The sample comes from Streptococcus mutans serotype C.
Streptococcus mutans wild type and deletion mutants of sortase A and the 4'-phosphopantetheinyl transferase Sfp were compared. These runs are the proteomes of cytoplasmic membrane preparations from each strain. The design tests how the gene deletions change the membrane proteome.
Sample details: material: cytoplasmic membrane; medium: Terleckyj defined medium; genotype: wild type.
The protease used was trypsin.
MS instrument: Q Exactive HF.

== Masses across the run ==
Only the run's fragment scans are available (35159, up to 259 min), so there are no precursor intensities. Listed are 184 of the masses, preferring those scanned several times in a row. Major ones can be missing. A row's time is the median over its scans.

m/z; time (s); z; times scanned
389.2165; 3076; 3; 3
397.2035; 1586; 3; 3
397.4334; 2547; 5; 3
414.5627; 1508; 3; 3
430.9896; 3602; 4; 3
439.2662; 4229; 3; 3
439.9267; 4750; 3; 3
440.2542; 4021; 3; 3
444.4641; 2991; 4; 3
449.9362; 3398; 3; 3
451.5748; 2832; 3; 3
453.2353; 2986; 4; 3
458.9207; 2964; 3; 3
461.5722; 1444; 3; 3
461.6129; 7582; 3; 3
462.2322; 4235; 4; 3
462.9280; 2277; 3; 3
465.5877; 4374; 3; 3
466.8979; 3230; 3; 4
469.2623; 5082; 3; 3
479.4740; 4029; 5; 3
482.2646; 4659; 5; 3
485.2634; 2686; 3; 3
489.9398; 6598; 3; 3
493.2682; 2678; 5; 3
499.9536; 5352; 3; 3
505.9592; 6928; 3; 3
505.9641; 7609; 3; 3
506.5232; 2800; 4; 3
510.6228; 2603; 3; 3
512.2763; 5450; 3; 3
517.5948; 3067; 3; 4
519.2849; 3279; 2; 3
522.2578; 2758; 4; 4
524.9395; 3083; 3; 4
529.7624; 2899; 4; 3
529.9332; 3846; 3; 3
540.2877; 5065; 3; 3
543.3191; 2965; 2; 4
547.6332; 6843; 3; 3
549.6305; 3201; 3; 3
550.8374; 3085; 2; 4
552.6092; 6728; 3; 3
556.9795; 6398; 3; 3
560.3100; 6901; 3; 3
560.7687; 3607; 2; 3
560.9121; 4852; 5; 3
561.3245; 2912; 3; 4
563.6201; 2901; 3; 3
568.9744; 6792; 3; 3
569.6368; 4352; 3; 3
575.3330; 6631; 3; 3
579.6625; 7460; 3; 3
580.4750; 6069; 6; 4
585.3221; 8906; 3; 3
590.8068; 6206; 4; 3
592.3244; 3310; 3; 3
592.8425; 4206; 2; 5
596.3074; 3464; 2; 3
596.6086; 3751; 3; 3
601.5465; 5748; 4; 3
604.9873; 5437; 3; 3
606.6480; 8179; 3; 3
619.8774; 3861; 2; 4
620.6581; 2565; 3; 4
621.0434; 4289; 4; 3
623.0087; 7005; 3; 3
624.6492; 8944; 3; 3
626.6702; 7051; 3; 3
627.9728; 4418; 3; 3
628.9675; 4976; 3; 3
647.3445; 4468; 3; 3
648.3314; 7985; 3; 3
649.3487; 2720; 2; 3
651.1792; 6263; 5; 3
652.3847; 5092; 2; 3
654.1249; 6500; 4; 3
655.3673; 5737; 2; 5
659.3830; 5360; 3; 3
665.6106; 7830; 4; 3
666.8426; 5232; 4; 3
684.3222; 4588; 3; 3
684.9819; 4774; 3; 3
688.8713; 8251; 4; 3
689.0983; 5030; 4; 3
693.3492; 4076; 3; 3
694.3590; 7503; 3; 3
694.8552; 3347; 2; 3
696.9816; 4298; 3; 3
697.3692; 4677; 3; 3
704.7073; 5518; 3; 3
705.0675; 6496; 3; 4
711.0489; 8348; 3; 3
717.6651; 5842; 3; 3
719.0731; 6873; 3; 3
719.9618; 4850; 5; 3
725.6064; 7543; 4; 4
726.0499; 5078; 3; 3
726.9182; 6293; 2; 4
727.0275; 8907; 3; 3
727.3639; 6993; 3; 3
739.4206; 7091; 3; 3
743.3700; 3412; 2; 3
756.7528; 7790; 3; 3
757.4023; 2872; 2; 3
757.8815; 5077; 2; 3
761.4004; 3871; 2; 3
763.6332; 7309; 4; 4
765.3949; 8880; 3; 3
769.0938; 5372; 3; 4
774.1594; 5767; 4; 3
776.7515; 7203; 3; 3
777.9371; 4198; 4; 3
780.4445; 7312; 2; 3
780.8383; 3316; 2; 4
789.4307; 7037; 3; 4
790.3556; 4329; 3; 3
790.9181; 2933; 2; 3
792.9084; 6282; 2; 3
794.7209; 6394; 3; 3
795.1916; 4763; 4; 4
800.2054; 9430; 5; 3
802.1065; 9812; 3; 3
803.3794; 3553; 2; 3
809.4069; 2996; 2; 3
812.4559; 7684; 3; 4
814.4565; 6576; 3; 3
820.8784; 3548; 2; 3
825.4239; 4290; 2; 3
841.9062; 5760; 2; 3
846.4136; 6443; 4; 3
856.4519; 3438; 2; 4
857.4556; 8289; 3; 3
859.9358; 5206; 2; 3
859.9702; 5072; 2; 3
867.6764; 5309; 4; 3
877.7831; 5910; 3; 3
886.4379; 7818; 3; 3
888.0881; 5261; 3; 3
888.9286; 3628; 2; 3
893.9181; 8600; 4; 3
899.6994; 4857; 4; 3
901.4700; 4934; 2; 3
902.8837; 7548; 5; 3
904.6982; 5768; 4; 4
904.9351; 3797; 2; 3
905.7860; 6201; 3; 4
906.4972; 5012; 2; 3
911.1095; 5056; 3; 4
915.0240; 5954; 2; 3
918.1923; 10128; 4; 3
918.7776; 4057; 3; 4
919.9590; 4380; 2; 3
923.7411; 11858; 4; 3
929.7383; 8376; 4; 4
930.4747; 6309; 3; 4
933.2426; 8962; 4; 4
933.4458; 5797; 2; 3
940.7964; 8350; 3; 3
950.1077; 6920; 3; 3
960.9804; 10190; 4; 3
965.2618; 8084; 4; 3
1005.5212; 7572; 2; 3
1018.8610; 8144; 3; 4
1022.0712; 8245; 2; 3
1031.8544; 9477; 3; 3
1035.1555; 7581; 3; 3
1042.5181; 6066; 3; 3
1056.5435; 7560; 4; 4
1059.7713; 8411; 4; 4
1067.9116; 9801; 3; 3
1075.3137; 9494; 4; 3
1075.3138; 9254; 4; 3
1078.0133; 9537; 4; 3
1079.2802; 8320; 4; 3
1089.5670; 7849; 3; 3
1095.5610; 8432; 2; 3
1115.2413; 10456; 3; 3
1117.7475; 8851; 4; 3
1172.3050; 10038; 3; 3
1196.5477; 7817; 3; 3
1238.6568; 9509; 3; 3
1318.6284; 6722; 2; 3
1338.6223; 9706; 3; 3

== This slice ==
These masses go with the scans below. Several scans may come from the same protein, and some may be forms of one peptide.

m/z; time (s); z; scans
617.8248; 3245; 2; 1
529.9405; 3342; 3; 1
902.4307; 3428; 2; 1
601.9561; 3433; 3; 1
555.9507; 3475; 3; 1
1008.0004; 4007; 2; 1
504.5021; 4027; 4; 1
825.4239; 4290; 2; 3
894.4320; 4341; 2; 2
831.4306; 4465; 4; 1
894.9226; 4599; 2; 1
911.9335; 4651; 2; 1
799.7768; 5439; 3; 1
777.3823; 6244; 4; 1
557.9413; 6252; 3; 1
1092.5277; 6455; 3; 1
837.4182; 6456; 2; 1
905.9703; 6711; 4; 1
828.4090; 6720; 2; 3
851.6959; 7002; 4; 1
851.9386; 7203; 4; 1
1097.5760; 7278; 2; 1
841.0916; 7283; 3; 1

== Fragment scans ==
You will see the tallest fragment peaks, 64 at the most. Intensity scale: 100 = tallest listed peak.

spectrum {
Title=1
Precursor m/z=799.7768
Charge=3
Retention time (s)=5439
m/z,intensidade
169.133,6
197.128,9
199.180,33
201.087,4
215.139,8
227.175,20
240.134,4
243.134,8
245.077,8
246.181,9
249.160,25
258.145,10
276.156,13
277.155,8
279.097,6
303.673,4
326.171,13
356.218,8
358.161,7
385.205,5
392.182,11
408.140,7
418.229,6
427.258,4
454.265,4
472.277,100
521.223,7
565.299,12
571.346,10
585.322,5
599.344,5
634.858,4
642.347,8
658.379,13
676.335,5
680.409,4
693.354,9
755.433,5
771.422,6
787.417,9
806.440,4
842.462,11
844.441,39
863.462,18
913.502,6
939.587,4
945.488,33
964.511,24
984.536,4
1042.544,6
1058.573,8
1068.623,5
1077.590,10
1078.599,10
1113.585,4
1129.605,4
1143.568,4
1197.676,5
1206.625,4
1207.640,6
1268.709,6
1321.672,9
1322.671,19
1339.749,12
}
Annotated peaks:
169.13	int(VP-CO)
197.13	int(VP)
199.18	a2
201.09	int(EA)
215.14	int(LT)
227.18	b2
243.13	int(LE)
258.15	y2-H2O
276.16	y2
326.17	int(PVE)
356.22	b3
385.21	y7-H2O^2
427.26	b4
454.27	y4-H2O
472.28	y4
571.35	y5
585.32	b6
599.34	b11^2
634.86	b12^2
658.38	y6
787.42	y7
844.44	y8
939.59	b9
945.49	y9
1058.57	y10
1068.62	b10
1129.61	y11
1197.68	b11
1268.71	b12
1339.75	b13
ID: LLEAASLKIEEAALTGESVPVEK
Assignment confidence: 99%
Further peaks fit a co-eluting peptide: LYDELTGIQFGDVK/2 at m/z 799.41, with y2 246.18, b2 277.16, b3 392.18, y4 418.23, b4 521.22, y5 565.30, y6 693.35, y7 806.44, y8 863.46, y9 964.51, y10 1077.59, y12 1321.67

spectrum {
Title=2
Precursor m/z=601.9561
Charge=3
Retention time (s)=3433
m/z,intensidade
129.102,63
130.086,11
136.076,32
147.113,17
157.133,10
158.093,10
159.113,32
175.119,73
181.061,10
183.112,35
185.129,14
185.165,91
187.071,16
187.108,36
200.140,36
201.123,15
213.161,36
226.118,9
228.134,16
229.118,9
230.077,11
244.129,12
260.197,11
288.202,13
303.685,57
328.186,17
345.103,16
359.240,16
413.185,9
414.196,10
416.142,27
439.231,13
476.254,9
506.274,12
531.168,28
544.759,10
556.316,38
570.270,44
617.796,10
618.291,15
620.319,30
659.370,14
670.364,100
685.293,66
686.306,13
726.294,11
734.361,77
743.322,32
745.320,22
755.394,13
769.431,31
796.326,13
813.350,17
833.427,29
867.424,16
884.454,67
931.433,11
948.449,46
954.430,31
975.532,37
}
Annotated peaks:
158.09	y1-NH3
175.12	y1
185.17	a2
213.16	b2
288.20	y2
328.19	b3
345.10	int(NDD)
359.24	y3
416.14	int(DAND)
506.27	y4
556.32	y5-CH4SO
620.32	y5
670.36	y6-CH4SO
726.29	b7-NH3
734.36	y6
743.32	b7
769.43	y7-CH4SO
833.43	y7
884.45	y8-CH4SO
931.43	y8-NH3
948.45	y8
ID: LVDANDDIDVNNM(+15.99)ALR
Assignment confidence: 99%

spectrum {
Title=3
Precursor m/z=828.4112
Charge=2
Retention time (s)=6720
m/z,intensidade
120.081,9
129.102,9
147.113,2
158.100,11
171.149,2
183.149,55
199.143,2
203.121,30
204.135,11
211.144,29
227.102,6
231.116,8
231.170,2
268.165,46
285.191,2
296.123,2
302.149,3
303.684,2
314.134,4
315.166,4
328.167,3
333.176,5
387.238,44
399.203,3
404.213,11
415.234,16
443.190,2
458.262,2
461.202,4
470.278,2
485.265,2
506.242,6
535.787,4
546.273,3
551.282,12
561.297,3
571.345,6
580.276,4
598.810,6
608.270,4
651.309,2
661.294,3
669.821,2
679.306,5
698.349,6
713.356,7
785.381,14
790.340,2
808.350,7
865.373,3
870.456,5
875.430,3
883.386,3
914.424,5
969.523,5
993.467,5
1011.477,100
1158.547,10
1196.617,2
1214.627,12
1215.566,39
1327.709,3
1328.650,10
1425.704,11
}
Annotated peaks:
120.08	imm. F
129.10	y1-H2O
147.11	y1
183.15	int(PL-CO)
203.12	a2
204.14	y2
211.14	int(PL)
227.10	int(PE)
231.12	b2
268.17	int(PLG)
296.12	int(PES-H2O)
302.15	int(GFP)
314.13	int(PES)
315.17	y3-H2O
328.17	b3
333.18	y3
404.21	y4
415.23	int(PLGF)
461.20	int(FPES)
506.24	y9^2
551.28	y5
608.27	int(PESFF)
679.31	int(PESFFA)
698.35	y6
713.36	y13^2
785.38	y7
914.42	y8
993.47	y9-H2O
1011.48	y9
1158.55	y10
1215.57	y11
1328.65	y12
1425.70	y13
ID: MVPLGFPESFFAEGK
Assignment confidence: 99%

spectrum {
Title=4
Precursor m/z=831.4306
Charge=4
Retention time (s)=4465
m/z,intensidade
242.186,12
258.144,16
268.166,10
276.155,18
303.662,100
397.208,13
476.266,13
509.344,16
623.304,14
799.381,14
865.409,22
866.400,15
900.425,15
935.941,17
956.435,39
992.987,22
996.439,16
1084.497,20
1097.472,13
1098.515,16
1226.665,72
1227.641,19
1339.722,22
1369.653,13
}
Annotated peaks:
242.19	b2
258.14	y2-H2O
268.17	int(PAV)
276.16	y2
397.21	int(PAVE)
476.27	y4
509.34	b5
623.30	y5
865.41	y7
900.43	y16^2
935.94	y17^2
996.44	y8
1226.67	b12
1339.72	b13
ID: KLPAVETLGSTEIIASDKTGTLTMNQM(+15.99)TVEK
Assignment confidence: 90%

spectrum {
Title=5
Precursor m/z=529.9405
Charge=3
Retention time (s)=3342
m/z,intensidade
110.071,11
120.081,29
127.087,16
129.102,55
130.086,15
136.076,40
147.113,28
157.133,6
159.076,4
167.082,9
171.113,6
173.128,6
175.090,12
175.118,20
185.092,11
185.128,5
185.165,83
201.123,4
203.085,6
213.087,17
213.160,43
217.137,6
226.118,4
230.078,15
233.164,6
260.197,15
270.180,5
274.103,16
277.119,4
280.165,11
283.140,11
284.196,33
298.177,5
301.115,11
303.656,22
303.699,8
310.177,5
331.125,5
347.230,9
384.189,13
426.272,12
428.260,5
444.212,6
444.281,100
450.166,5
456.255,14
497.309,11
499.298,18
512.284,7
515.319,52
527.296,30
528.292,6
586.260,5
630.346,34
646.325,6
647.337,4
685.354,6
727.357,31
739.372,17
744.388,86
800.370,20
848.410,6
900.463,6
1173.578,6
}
Annotated peaks:
129.10	y1-H2O
130.09	y1-NH3
147.11	y1
159.08	int(TG)
167.08	int(PS-H2O)
171.11	int(VA)
173.13	int(SL-CO)
175.09	int(AM-CO)
185.09	int(PS)
185.17	a2
201.12	int(SL)
203.09	int(AM)
213.16	b2
230.08	int(ND)
260.20	y2
274.10	int(TGD)
280.17	int(PSL-H2O)
284.20	b3
298.18	int(PSL)
301.12	int(NDA)
331.13	int(TGDG)
347.23	y3
426.27	y4-H2O
444.28	y4
497.31	y5-H2O
515.32	y5
630.35	y6
744.39	y7
1173.58	y12
ID: IVAMTGDGVNDAPSLK
Assignment confidence: 99%

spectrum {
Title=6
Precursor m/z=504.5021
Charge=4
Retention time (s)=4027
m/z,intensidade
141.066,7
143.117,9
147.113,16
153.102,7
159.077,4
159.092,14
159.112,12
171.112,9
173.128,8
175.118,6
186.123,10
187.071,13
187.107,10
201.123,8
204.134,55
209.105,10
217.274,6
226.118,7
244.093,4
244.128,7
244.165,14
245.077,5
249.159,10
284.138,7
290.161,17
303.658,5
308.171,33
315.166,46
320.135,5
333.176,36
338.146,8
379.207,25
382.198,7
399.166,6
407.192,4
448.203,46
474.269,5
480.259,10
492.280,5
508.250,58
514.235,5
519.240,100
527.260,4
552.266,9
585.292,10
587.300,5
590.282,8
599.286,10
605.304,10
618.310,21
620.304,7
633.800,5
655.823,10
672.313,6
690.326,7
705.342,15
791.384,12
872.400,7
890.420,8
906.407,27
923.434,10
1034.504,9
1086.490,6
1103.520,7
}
Annotated peaks:
143.12	a2
147.11	y1
153.10	b2-H2O
159.08	int(AD-CO)
159.09	imm. W
171.11	b2
173.13	int(IS-CO)
186.12	y2-H2O
187.07	int(AD)
187.11	y2-NH3
201.12	int(IS)
204.13	y2
209.11	int(HA)
244.13	int(DK)
245.08	int(DE)
284.14	int(PW)
290.16	b3-H2O
308.17	b3
315.17	y3-H2O
320.14	int(HAE-H2O)
333.18	y3
338.15	int(HAE)
379.21	b4
399.17	int(PWD)
407.19	int(DKY)
448.20	y4
480.26	a5
492.28	int(KYIS)
508.25	b5
519.24	y5
527.26	int(PWDK)
590.28	b10-H2O^2
599.29	b10^2
605.30	b6
618.31	y6
655.82	b11^2
690.33	int(PWDKY)
705.34	y7
791.38	b7
906.41	b8
1034.50	b9
ID: GLHAEPWDKYISVADEGK
Assignment confidence: 99%

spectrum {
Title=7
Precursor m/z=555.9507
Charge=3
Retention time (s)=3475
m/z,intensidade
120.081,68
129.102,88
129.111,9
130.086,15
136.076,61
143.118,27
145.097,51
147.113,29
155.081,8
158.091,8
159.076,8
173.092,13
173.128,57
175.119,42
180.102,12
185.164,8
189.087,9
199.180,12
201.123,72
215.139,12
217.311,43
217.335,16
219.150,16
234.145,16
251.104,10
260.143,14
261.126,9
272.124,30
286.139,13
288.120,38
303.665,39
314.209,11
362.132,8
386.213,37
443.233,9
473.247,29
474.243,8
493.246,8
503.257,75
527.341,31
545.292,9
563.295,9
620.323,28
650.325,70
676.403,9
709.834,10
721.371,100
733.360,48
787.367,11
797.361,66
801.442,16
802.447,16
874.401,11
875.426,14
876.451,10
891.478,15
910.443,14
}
Annotated peaks:
129.10	y1-H2O
130.09	y1-NH3
145.10	a2
147.11	y1
155.08	b2-H2O
173.09	b2
234.15	y2
286.14	int(DIG)
288.12	b3
545.29	y5-H2O
620.32	y6
721.37	y7
891.48	y9
ID: TADIGIGM(+15.99)GITGTEVSK
Assignment confidence: 99%
Further peaks fit a co-eluting peptide: SLIM(+15.99)FPSGSR/2 at m/z 555.78, with y1 175.12, b2 201.12, b3 314.21, y5 503.26, y6 650.33, y7 797.36, y8 910.44

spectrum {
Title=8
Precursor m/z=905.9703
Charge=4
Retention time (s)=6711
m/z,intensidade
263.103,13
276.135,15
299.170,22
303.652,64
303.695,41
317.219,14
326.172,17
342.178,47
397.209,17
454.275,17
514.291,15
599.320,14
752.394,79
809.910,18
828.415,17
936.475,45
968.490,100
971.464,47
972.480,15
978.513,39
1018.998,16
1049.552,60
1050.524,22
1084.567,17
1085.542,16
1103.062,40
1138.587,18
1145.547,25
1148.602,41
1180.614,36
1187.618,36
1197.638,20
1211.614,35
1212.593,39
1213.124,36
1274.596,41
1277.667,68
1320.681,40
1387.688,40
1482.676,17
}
Annotated peaks:
276.14	int(FAG)
299.17	y9^3
317.22	y3
326.17	b3-H2O
397.21	b4-H2O
454.28	y4
514.29	b5
752.39	y14^2
809.91	y15^2
968.49	y18^2
971.46	b9
1084.57	b10
1103.06	y21^2
1138.59	y22^2
1180.61	b11-NH3
1197.64	b11
ID: LETAVVENDLIFAGLVGM(+15.99)IDPERPEAAEAVHVAK picked at isotope +1
Assignment confidence: 90%

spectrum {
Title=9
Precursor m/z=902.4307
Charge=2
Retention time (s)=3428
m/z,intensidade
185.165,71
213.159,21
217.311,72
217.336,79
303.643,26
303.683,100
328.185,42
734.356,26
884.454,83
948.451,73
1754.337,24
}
Same neutral mass as scan 2, at another charge and at about the same time. The peaks in common include scan 2's b2, b3, y6 and y8.
Annotated peaks:
185.17	a2
213.16	b2
328.19	b3
734.36	y6
884.45	y8-CH4SO
948.45	y8
ID: LVDANDDIDVNNM(+15.99)ALR
Assignment confidence: 90%

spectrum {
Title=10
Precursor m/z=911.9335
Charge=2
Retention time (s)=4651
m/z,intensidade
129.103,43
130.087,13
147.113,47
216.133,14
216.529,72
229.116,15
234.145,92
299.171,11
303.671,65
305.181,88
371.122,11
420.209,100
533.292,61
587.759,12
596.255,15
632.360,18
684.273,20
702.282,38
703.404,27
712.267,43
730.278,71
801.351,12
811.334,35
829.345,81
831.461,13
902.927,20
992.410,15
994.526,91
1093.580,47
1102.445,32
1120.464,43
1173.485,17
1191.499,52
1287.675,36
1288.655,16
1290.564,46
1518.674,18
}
Annotated peaks:
129.10	y1-H2O
130.09	y1-NH3
147.11	y1
216.13	y2-H2O
229.12	int(ID)
234.15	y2
299.17	int(QAV)
305.18	y3
371.12	b4-H2O
420.21	y4
533.29	y5
596.26	b11^2
632.36	y6
702.28	a7
703.40	y7
712.27	b7-H2O
730.28	b7
801.35	a8
811.33	b8-H2O
829.35	b8
831.46	y8
902.93	p-H2O^2
992.41	b9
994.53	y9
1093.58	y10
1102.45	b10-H2O
1120.46	b10
1173.49	b11-H2O
1191.50	b11
1287.68	y12
1290.56	b12
1518.67	b14
ID: EGDSFGHVYQAVIDASK
Assignment confidence: 99%

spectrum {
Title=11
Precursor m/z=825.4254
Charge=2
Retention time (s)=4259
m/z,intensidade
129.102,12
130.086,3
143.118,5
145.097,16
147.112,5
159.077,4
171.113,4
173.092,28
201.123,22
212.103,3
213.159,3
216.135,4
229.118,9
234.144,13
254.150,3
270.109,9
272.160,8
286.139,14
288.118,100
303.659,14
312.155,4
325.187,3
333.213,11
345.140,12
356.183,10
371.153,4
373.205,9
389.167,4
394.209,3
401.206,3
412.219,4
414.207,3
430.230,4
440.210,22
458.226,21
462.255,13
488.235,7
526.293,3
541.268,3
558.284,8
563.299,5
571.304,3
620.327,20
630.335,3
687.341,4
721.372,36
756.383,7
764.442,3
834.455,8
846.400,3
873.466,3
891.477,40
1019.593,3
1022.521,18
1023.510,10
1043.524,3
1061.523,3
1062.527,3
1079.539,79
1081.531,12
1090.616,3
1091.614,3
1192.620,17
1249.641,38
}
Compared with scan 7, the neutral mass is about 15.99 Da lighter. Shared peaks include that scan's b2, b3, y1, y2, y6, y7 and y9.
Annotated peaks:
129.10	y1-H2O
130.09	y1-NH3
143.12	int(IG-CO)
145.10	a2
147.11	y1
159.08	int(TG)
171.11	int(IG)
173.09	b2
201.12	int(DI-CO)
216.14	y2-H2O
229.12	int(DI)
234.14	y2
254.15	int(GIT-H2O)
270.11	b3-H2O
272.16	int(GIT)
286.14	int(DIG)
288.12	b3
333.21	y3
373.21	a4
389.17	int(TGTE)
401.21	b4
430.23	a5
440.21	b5-H2O
458.23	b5
462.26	y4
563.30	y5
571.30	b6
620.33	y6
721.37	y7
834.46	y8
873.47	y9-H2O
891.48	y9
1022.52	y10
1061.52	y11-H2O
1062.53	y11-NH3
1079.54	y11
1192.62	y12
1249.64	y13
ID: TADIGIGMGITGTEVSK
Assignment confidence: 99%

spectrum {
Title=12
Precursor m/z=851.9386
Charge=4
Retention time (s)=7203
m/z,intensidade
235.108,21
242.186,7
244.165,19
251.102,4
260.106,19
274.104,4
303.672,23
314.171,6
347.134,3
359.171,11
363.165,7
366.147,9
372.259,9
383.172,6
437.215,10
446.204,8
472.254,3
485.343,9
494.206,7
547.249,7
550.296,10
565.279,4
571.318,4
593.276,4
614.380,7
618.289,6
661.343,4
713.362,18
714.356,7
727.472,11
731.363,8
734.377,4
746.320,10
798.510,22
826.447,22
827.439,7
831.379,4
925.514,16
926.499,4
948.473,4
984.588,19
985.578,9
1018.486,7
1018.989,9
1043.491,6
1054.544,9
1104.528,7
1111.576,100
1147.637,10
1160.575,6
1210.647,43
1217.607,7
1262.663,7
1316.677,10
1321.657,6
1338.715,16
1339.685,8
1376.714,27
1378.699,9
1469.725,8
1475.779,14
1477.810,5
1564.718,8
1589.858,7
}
Annotated peaks:
244.17	y2
314.17	int(ALE)
372.26	y3
485.34	y4
547.25	b6
614.38	y5
727.47	y6
798.51	y7
984.59	y8
1054.54	b28^3
1147.64	y9
1217.61	b12
1262.66	y10
1316.68	b13
1376.71	y11
1475.78	y12
ID: GVAN(+0.98)GFQVLSDKVSYSYLVNDYWALELKPK
Assignment confidence: 80%
Competing matches: none of these - 20%

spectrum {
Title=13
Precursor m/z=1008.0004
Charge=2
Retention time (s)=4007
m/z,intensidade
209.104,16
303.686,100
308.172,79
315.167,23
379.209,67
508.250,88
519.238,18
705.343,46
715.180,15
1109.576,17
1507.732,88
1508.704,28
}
The same neutral mass as scan 6, in a different charge state and at about the same time. Shared peaks include scan 6's b3, b4, b5, y5 and y7.
Annotated peaks:
209.10	int(HA)
308.17	b3
315.17	y3-H2O
379.21	b4
508.25	b5
519.24	y5
705.34	y7
1109.58	y10
1507.73	y13
ID: GLHAEPWDKYISVADEGK
Assignment confidence: 90%

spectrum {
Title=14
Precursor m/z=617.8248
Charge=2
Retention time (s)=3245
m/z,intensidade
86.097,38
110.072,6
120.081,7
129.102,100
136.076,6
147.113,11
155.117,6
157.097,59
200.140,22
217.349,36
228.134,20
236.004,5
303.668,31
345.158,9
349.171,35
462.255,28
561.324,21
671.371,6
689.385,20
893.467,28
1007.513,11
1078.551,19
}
Annotated peaks:
86.10	imm. L/I
120.08	imm. F
129.10	a2
147.11	y1
157.10	b2
200.14	a3
228.13	b3
349.17	y3
462.26	y4
561.32	y5
671.37	y6-H2O
689.39	y6
893.47	y8
1007.51	y9
1078.55	y10
ID: GVANGFQVLSDK
Assignment confidence: 99%

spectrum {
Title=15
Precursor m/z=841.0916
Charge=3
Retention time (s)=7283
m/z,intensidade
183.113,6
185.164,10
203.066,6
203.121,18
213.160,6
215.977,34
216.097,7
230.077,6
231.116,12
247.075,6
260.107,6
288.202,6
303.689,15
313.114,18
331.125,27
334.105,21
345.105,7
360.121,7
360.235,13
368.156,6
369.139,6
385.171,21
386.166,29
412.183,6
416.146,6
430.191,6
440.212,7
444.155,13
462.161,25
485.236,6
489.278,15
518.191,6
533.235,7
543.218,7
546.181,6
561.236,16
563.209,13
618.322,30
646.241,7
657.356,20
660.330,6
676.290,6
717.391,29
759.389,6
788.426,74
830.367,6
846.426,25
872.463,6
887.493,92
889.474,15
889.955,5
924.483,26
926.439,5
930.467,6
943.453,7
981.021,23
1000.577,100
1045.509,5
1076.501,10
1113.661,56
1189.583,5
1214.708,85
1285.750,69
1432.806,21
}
Annotated peaks:
185.16	int(VL-CO)
203.07	int(SD)
203.12	int(MV-CO)
213.16	int(VL)
216.10	b3
230.08	int(DN)
231.12	int(MV)
247.08	int(DM)
313.11	b4-H2O
331.13	b4
334.11	int(SDM)
345.11	int(DDN)
360.24	y3
444.16	b5-H2O
462.16	b5
489.28	y4
533.24	a6
543.22	b6-H2O
561.24	b6
618.32	y5
717.39	y6
788.43	y7
887.49	y8
924.48	y17^2
981.02	y18^2
1000.58	y9
1113.66	y10
1214.71	y11
1285.75	y12
1432.81	y13
ID: GASDMVLADDNFATIIVAVEEGRK
Assignment confidence: 99%

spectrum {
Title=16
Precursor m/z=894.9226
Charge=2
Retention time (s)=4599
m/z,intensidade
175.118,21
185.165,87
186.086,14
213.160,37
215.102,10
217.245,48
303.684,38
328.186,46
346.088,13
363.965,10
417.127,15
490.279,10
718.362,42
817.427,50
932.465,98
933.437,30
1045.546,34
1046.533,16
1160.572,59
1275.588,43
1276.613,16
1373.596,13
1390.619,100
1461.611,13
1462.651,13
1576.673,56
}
Annotated peaks:
175.12	y1
185.17	a2
213.16	b2
215.10	int(VD)
328.19	b3
346.09	int(N(+0.98)DD)
417.13	int(DAN(+0.98)D)
490.28	y4
718.36	y6
817.43	y7
932.47	y8
1045.55	y9
1160.57	y10
1275.59	y11
1373.60	y12-NH3
1390.62	y12
1576.67	y14
ID: LVDAN(+0.98)DDIDVNNMALR
Assignment confidence: 25%
Competing matches: none of these - 75%

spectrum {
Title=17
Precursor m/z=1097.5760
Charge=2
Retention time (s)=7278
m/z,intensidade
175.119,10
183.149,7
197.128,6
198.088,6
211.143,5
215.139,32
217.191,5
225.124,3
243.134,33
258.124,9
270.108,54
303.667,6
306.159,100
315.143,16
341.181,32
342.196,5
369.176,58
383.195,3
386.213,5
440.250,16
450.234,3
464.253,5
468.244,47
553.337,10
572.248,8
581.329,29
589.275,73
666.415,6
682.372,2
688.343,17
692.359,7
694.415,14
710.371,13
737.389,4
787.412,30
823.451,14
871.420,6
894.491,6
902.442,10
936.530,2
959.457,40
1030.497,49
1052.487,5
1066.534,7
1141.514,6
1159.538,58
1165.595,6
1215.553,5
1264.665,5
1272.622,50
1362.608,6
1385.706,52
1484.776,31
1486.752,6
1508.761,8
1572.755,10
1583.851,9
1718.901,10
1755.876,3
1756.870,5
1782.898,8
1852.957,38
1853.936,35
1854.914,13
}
Annotated peaks:
175.12	y1
197.13	int(VP)
215.14	a2
225.12	b2-H2O
243.13	b2
270.11	int(PGD)
306.16	y2
369.18	int(VPGD)
383.20	int(VPAD)
468.24	int(PGDVV)
572.25	y5-NH3
581.33	int(PGDVVL)
589.28	y5
682.37	a7
688.34	y6
692.36	b7-H2O
710.37	b7
787.41	y7
902.44	y8
959.46	y9
1030.50	y10
1159.54	y11
1272.62	y12
1385.71	y13
1484.78	y14
1583.85	y15
1755.88	y17
1756.87	y17 iso1
1852.96	y18
ID: ELVPGDVVLLEAGDVVPADMR
Assignment confidence: 99%

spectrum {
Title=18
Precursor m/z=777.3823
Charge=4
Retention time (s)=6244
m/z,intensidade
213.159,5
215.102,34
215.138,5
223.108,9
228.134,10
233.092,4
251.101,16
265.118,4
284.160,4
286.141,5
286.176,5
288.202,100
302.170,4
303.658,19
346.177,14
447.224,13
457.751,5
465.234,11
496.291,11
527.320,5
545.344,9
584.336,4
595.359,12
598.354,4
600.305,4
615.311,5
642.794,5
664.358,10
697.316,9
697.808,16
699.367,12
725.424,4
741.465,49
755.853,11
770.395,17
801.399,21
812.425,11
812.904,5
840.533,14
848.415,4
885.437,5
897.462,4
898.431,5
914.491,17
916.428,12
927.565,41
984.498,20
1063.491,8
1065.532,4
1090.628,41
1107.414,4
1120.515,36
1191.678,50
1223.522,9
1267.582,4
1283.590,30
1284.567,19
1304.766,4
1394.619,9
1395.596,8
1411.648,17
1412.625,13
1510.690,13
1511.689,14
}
Annotated peaks:
213.16	int(LV)
215.10	b2
228.13	int(VQ)
286.14	b3
286.18	int(TAL)
288.20	y2
697.32	y11-H2O^2
697.81	y11-NH3^2
699.37	b7
755.85	y12^2
801.40	y6
898.43	y15^2
916.43	y7
984.50	b10
1063.49	y8
1120.52	y9
1283.59	y10
1394.62	y11-NH3
1411.65	y11
1510.69	y12
1511.69	y12 iso1
ID: VDAN(+0.98)GKLIGDPTETALVQYGFDHNFDIR
Assignment confidence: 90%

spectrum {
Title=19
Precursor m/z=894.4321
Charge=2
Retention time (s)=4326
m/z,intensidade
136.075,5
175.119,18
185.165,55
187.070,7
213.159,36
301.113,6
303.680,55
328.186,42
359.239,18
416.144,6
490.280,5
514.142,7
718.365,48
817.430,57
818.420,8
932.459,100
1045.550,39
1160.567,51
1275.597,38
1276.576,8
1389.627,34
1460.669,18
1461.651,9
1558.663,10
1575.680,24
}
Compared with scan 2, the neutral mass is about 16.00 Da lighter. Shared peaks include scan 2's b2, b3, y1 and y3. Moved by the same mass: that scan's y4 to 490.28, y6 to 718.37, y7 to 817.43, y8 to 932.46.
Annotated peaks:
175.12	y1
185.17	a2
187.07	int(DA)
213.16	b2
301.11	int(DAN)
328.19	b3
359.24	y3
490.28	y4
718.37	y6
817.43	y7
932.46	y8
1045.55	y9
1160.57	y10
1275.60	y11
1389.63	y12
1460.67	y13
1558.66	y14-NH3
ID: LVDANDDIDVNNMALR
Assignment confidence: 99%

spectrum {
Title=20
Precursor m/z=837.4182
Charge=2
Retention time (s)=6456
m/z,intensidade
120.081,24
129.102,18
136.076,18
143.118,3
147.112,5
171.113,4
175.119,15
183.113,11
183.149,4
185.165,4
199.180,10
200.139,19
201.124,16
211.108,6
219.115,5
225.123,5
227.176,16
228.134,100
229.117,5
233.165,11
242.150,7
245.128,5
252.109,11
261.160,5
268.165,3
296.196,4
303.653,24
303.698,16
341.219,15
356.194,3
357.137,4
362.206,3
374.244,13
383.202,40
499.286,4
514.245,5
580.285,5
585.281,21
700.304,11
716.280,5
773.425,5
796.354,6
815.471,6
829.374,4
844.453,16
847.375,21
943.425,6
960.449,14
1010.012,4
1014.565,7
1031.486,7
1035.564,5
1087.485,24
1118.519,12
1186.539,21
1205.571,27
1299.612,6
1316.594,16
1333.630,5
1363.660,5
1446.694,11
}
Annotated peaks:
120.08	imm. F
200.14	a2
211.11	b2-NH3
228.13	b2
229.12	y2-NH3
233.17	int(IF-CO)
242.15	int(IQ)
252.11	int(HN)
261.16	int(IF)
341.22	b3
356.19	int(NIQ)
383.20	y3
514.25	y4
585.28	y5
700.30	y6
829.37	y7-H2O
847.38	y7
943.43	y8-NH3
960.45	y8
1031.49	y9
1118.52	y10
1205.57	y11
1316.59	y12-NH3
1333.63	y12
1446.69	y13
ID: INIQSSAIFDAMHNL
Assignment confidence: 99%

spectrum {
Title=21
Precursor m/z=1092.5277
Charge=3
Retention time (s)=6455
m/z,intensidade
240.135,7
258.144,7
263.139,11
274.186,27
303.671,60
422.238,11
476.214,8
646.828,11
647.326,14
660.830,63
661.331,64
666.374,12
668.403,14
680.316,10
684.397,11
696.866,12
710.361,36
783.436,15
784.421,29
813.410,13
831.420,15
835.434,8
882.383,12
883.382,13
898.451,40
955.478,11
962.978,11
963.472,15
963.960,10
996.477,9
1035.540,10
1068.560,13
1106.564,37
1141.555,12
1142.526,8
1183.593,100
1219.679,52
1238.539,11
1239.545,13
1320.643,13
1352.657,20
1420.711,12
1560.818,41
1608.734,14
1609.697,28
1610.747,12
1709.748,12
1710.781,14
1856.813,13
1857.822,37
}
Annotated peaks:
258.14	y2-NH3
422.24	y3
660.83	b12^2
661.33	b12^2 iso1
668.40	b6
680.32	y5
710.36	b13^2
783.44	b7
882.38	y7
898.45	b8
955.48	b9
962.98	b18^2
963.47	b18^2 iso1
1068.56	b10
1183.59	b11
1238.54	y10
1239.55	y10 iso1
1320.64	b12
1608.73	y14
1709.75	y15
1856.81	y16
ID: RLGIIDDDGIDHVFTGAELNELSDEEFQK
Assignment confidence: 99%

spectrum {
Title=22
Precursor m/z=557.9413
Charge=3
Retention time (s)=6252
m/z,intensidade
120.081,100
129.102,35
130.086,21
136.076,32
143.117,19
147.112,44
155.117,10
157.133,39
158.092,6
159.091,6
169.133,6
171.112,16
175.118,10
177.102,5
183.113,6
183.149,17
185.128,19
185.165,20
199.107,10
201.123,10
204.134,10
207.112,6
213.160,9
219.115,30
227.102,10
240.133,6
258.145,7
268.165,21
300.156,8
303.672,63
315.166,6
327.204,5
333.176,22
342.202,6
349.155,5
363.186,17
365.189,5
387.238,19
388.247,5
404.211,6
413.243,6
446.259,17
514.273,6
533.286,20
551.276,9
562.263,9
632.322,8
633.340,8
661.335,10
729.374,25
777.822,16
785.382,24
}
Compared with scan 3, this peptide measures about 15.99 Da heavier. The peaks in common include that scan's y1, y2, y3, y4, y5 and y7.
Annotated peaks:
120.08	imm. F
129.10	y1-H2O
130.09	y1-NH3
147.11	y1
183.11	b2-CH4SO
204.13	y2
219.12	a2
268.17	int(PLG)
315.17	y3-H2O
333.18	y3
404.21	y4
514.27	b5
551.28	y5
633.34	a6
661.34	b6
785.38	y7
ID: M(+15.99)VPLGFPESFFAEGK
Assignment confidence: 99%

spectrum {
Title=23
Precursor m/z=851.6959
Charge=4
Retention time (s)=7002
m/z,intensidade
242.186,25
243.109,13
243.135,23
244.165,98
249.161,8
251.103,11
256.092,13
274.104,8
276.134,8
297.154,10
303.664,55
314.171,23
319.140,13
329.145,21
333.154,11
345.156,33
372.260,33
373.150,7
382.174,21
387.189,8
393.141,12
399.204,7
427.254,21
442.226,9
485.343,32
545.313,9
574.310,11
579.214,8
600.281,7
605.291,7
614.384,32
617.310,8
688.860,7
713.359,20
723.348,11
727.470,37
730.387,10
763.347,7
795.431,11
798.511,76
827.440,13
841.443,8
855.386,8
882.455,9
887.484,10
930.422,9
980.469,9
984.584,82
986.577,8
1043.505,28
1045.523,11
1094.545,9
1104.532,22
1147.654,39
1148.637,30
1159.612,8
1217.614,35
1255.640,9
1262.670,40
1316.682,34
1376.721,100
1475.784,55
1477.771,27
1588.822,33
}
Annotated peaks:
242.19	int(LK)
243.11	int(ANG)
243.14	int(LE)
244.17	y2
251.10	int(SY)
276.13	int(FQ)
314.17	int(ALE)
319.14	int(NGF)
329.15	int(VND)
333.15	int(GFQ)
372.26	y3
382.17	b5-NH3
393.14	int(NDY)
399.20	b5
427.25	int(ALEL)
442.23	int(LVND)
485.34	y4
579.21	int(NDYW)
614.38	y5
688.86	y11^2
727.47	y6
798.51	y7
984.58	y8
1147.65	y9
1262.67	y10
1376.72	y11
1475.78	y12
1588.82	y27^2
ID: GVANGFQVLSDKVSYSYLVNDYWALELKPK
Assignment confidence: 90%

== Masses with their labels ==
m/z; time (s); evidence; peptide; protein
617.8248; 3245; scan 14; GVANGFQVLSDK; rmlC
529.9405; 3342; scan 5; IVAMTGDGVNDAPSLK; P-type Ca(2+) transporter (Q8DV01)
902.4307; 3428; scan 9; LVDANDDIDVNNM(+15.99)ALR; P-type Ca(2+) transporter (Q8DV01)
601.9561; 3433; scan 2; LVDANDDIDVNNM(+15.99)ALR; P-type Ca(2+) transporter (Q8DV01)
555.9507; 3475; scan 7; TADIGIGM(+15.99)GITGTEVSK; P-type Ca(2+) transporter (Q8DV01)
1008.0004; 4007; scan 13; GLHAEPWDKYISVADEGK; rmlC
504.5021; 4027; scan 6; GLHAEPWDKYISVADEGK; rmlC
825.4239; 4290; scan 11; TADIGIGMGITGTEVSK; P-type Ca(2+) transporter (Q8DV01)
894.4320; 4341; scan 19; LVDANDDIDVNNMALR; P-type Ca(2+) transporter (Q8DV01)
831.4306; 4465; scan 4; KLPAVETLGSTEIIASDKTGTLTMNQM(+15.99)TVEK; P-type Ca(2+) transporter (Q8DV01)
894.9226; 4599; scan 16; LVDAN(+0.98)DDIDVNNMALR (only a guess); P-type Ca(2+) transporter (Q8DV01), if the peptide is right
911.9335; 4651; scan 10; EGDSFGHVYQAVIDASK; rmlC
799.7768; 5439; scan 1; LLEAASLKIEEAALTGESVPVEK; P-type Ca(2+) transporter (Q8DV01)
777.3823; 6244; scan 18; VDAN(+0.98)GKLIGDPTETALVQYGFDHNFDIR; P-type Ca(2+) transporter (Q8DV01)
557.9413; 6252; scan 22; M(+15.99)VPLGFPESFFAEGK; rmlC
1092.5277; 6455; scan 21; RLGIIDDDGIDHVFTGAELNELSDEEFQK; P-type Ca(2+) transporter (Q8DV01)
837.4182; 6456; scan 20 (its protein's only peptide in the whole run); INIQSSAIFDAMHNL; SMU_72 (rests on one peptide)
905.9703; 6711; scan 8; LETAVVENDLIFAGLVGM(+15.99)IDPERPEAAEAVHVAK picked at isotope +1; P-type Ca(2+) transporter (Q8DV01)
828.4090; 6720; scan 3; MVPLGFPESFFAEGK; rmlC
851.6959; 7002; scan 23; GVANGFQVLSDKVSYSYLVNDYWALELKPK; rmlC
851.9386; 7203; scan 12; GVAN(+0.98)GFQVLSDKVSYSYLVNDYWALELKPK (uncertain); rmlC, if the peptide is right
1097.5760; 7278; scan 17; ELVPGDVVLLEAGDVVPADMR; P-type Ca(2+) transporter (Q8DV01)
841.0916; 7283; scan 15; GASDMVLADDNFATIIVAVEEGRK; P-type Ca(2+) transporter (Q8DV01)

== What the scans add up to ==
- Scans 1, 2, 4, 5, 7, 8, 9, 11, 15, 17, 18, 19 and 21: 10 peptides of P-type Ca(2+) transporter (SMU_723, Q8DV01). These scans cover residues 140-183, 320-350, 357-372, 382-409, 504-537, 560-588 and 617-673 of its 893 residues. Scan 16 may belong here too.
- Scans 3, 6, 10, 13, 14, 22 and 23: 5 peptides of dTDP-4-keto-L-rhamnose reductase (rmlC, P95779). These scans cover residues 46-60, 75-92, 102-118 and 125-154 of its 198 residues. Scan 12 may belong here too.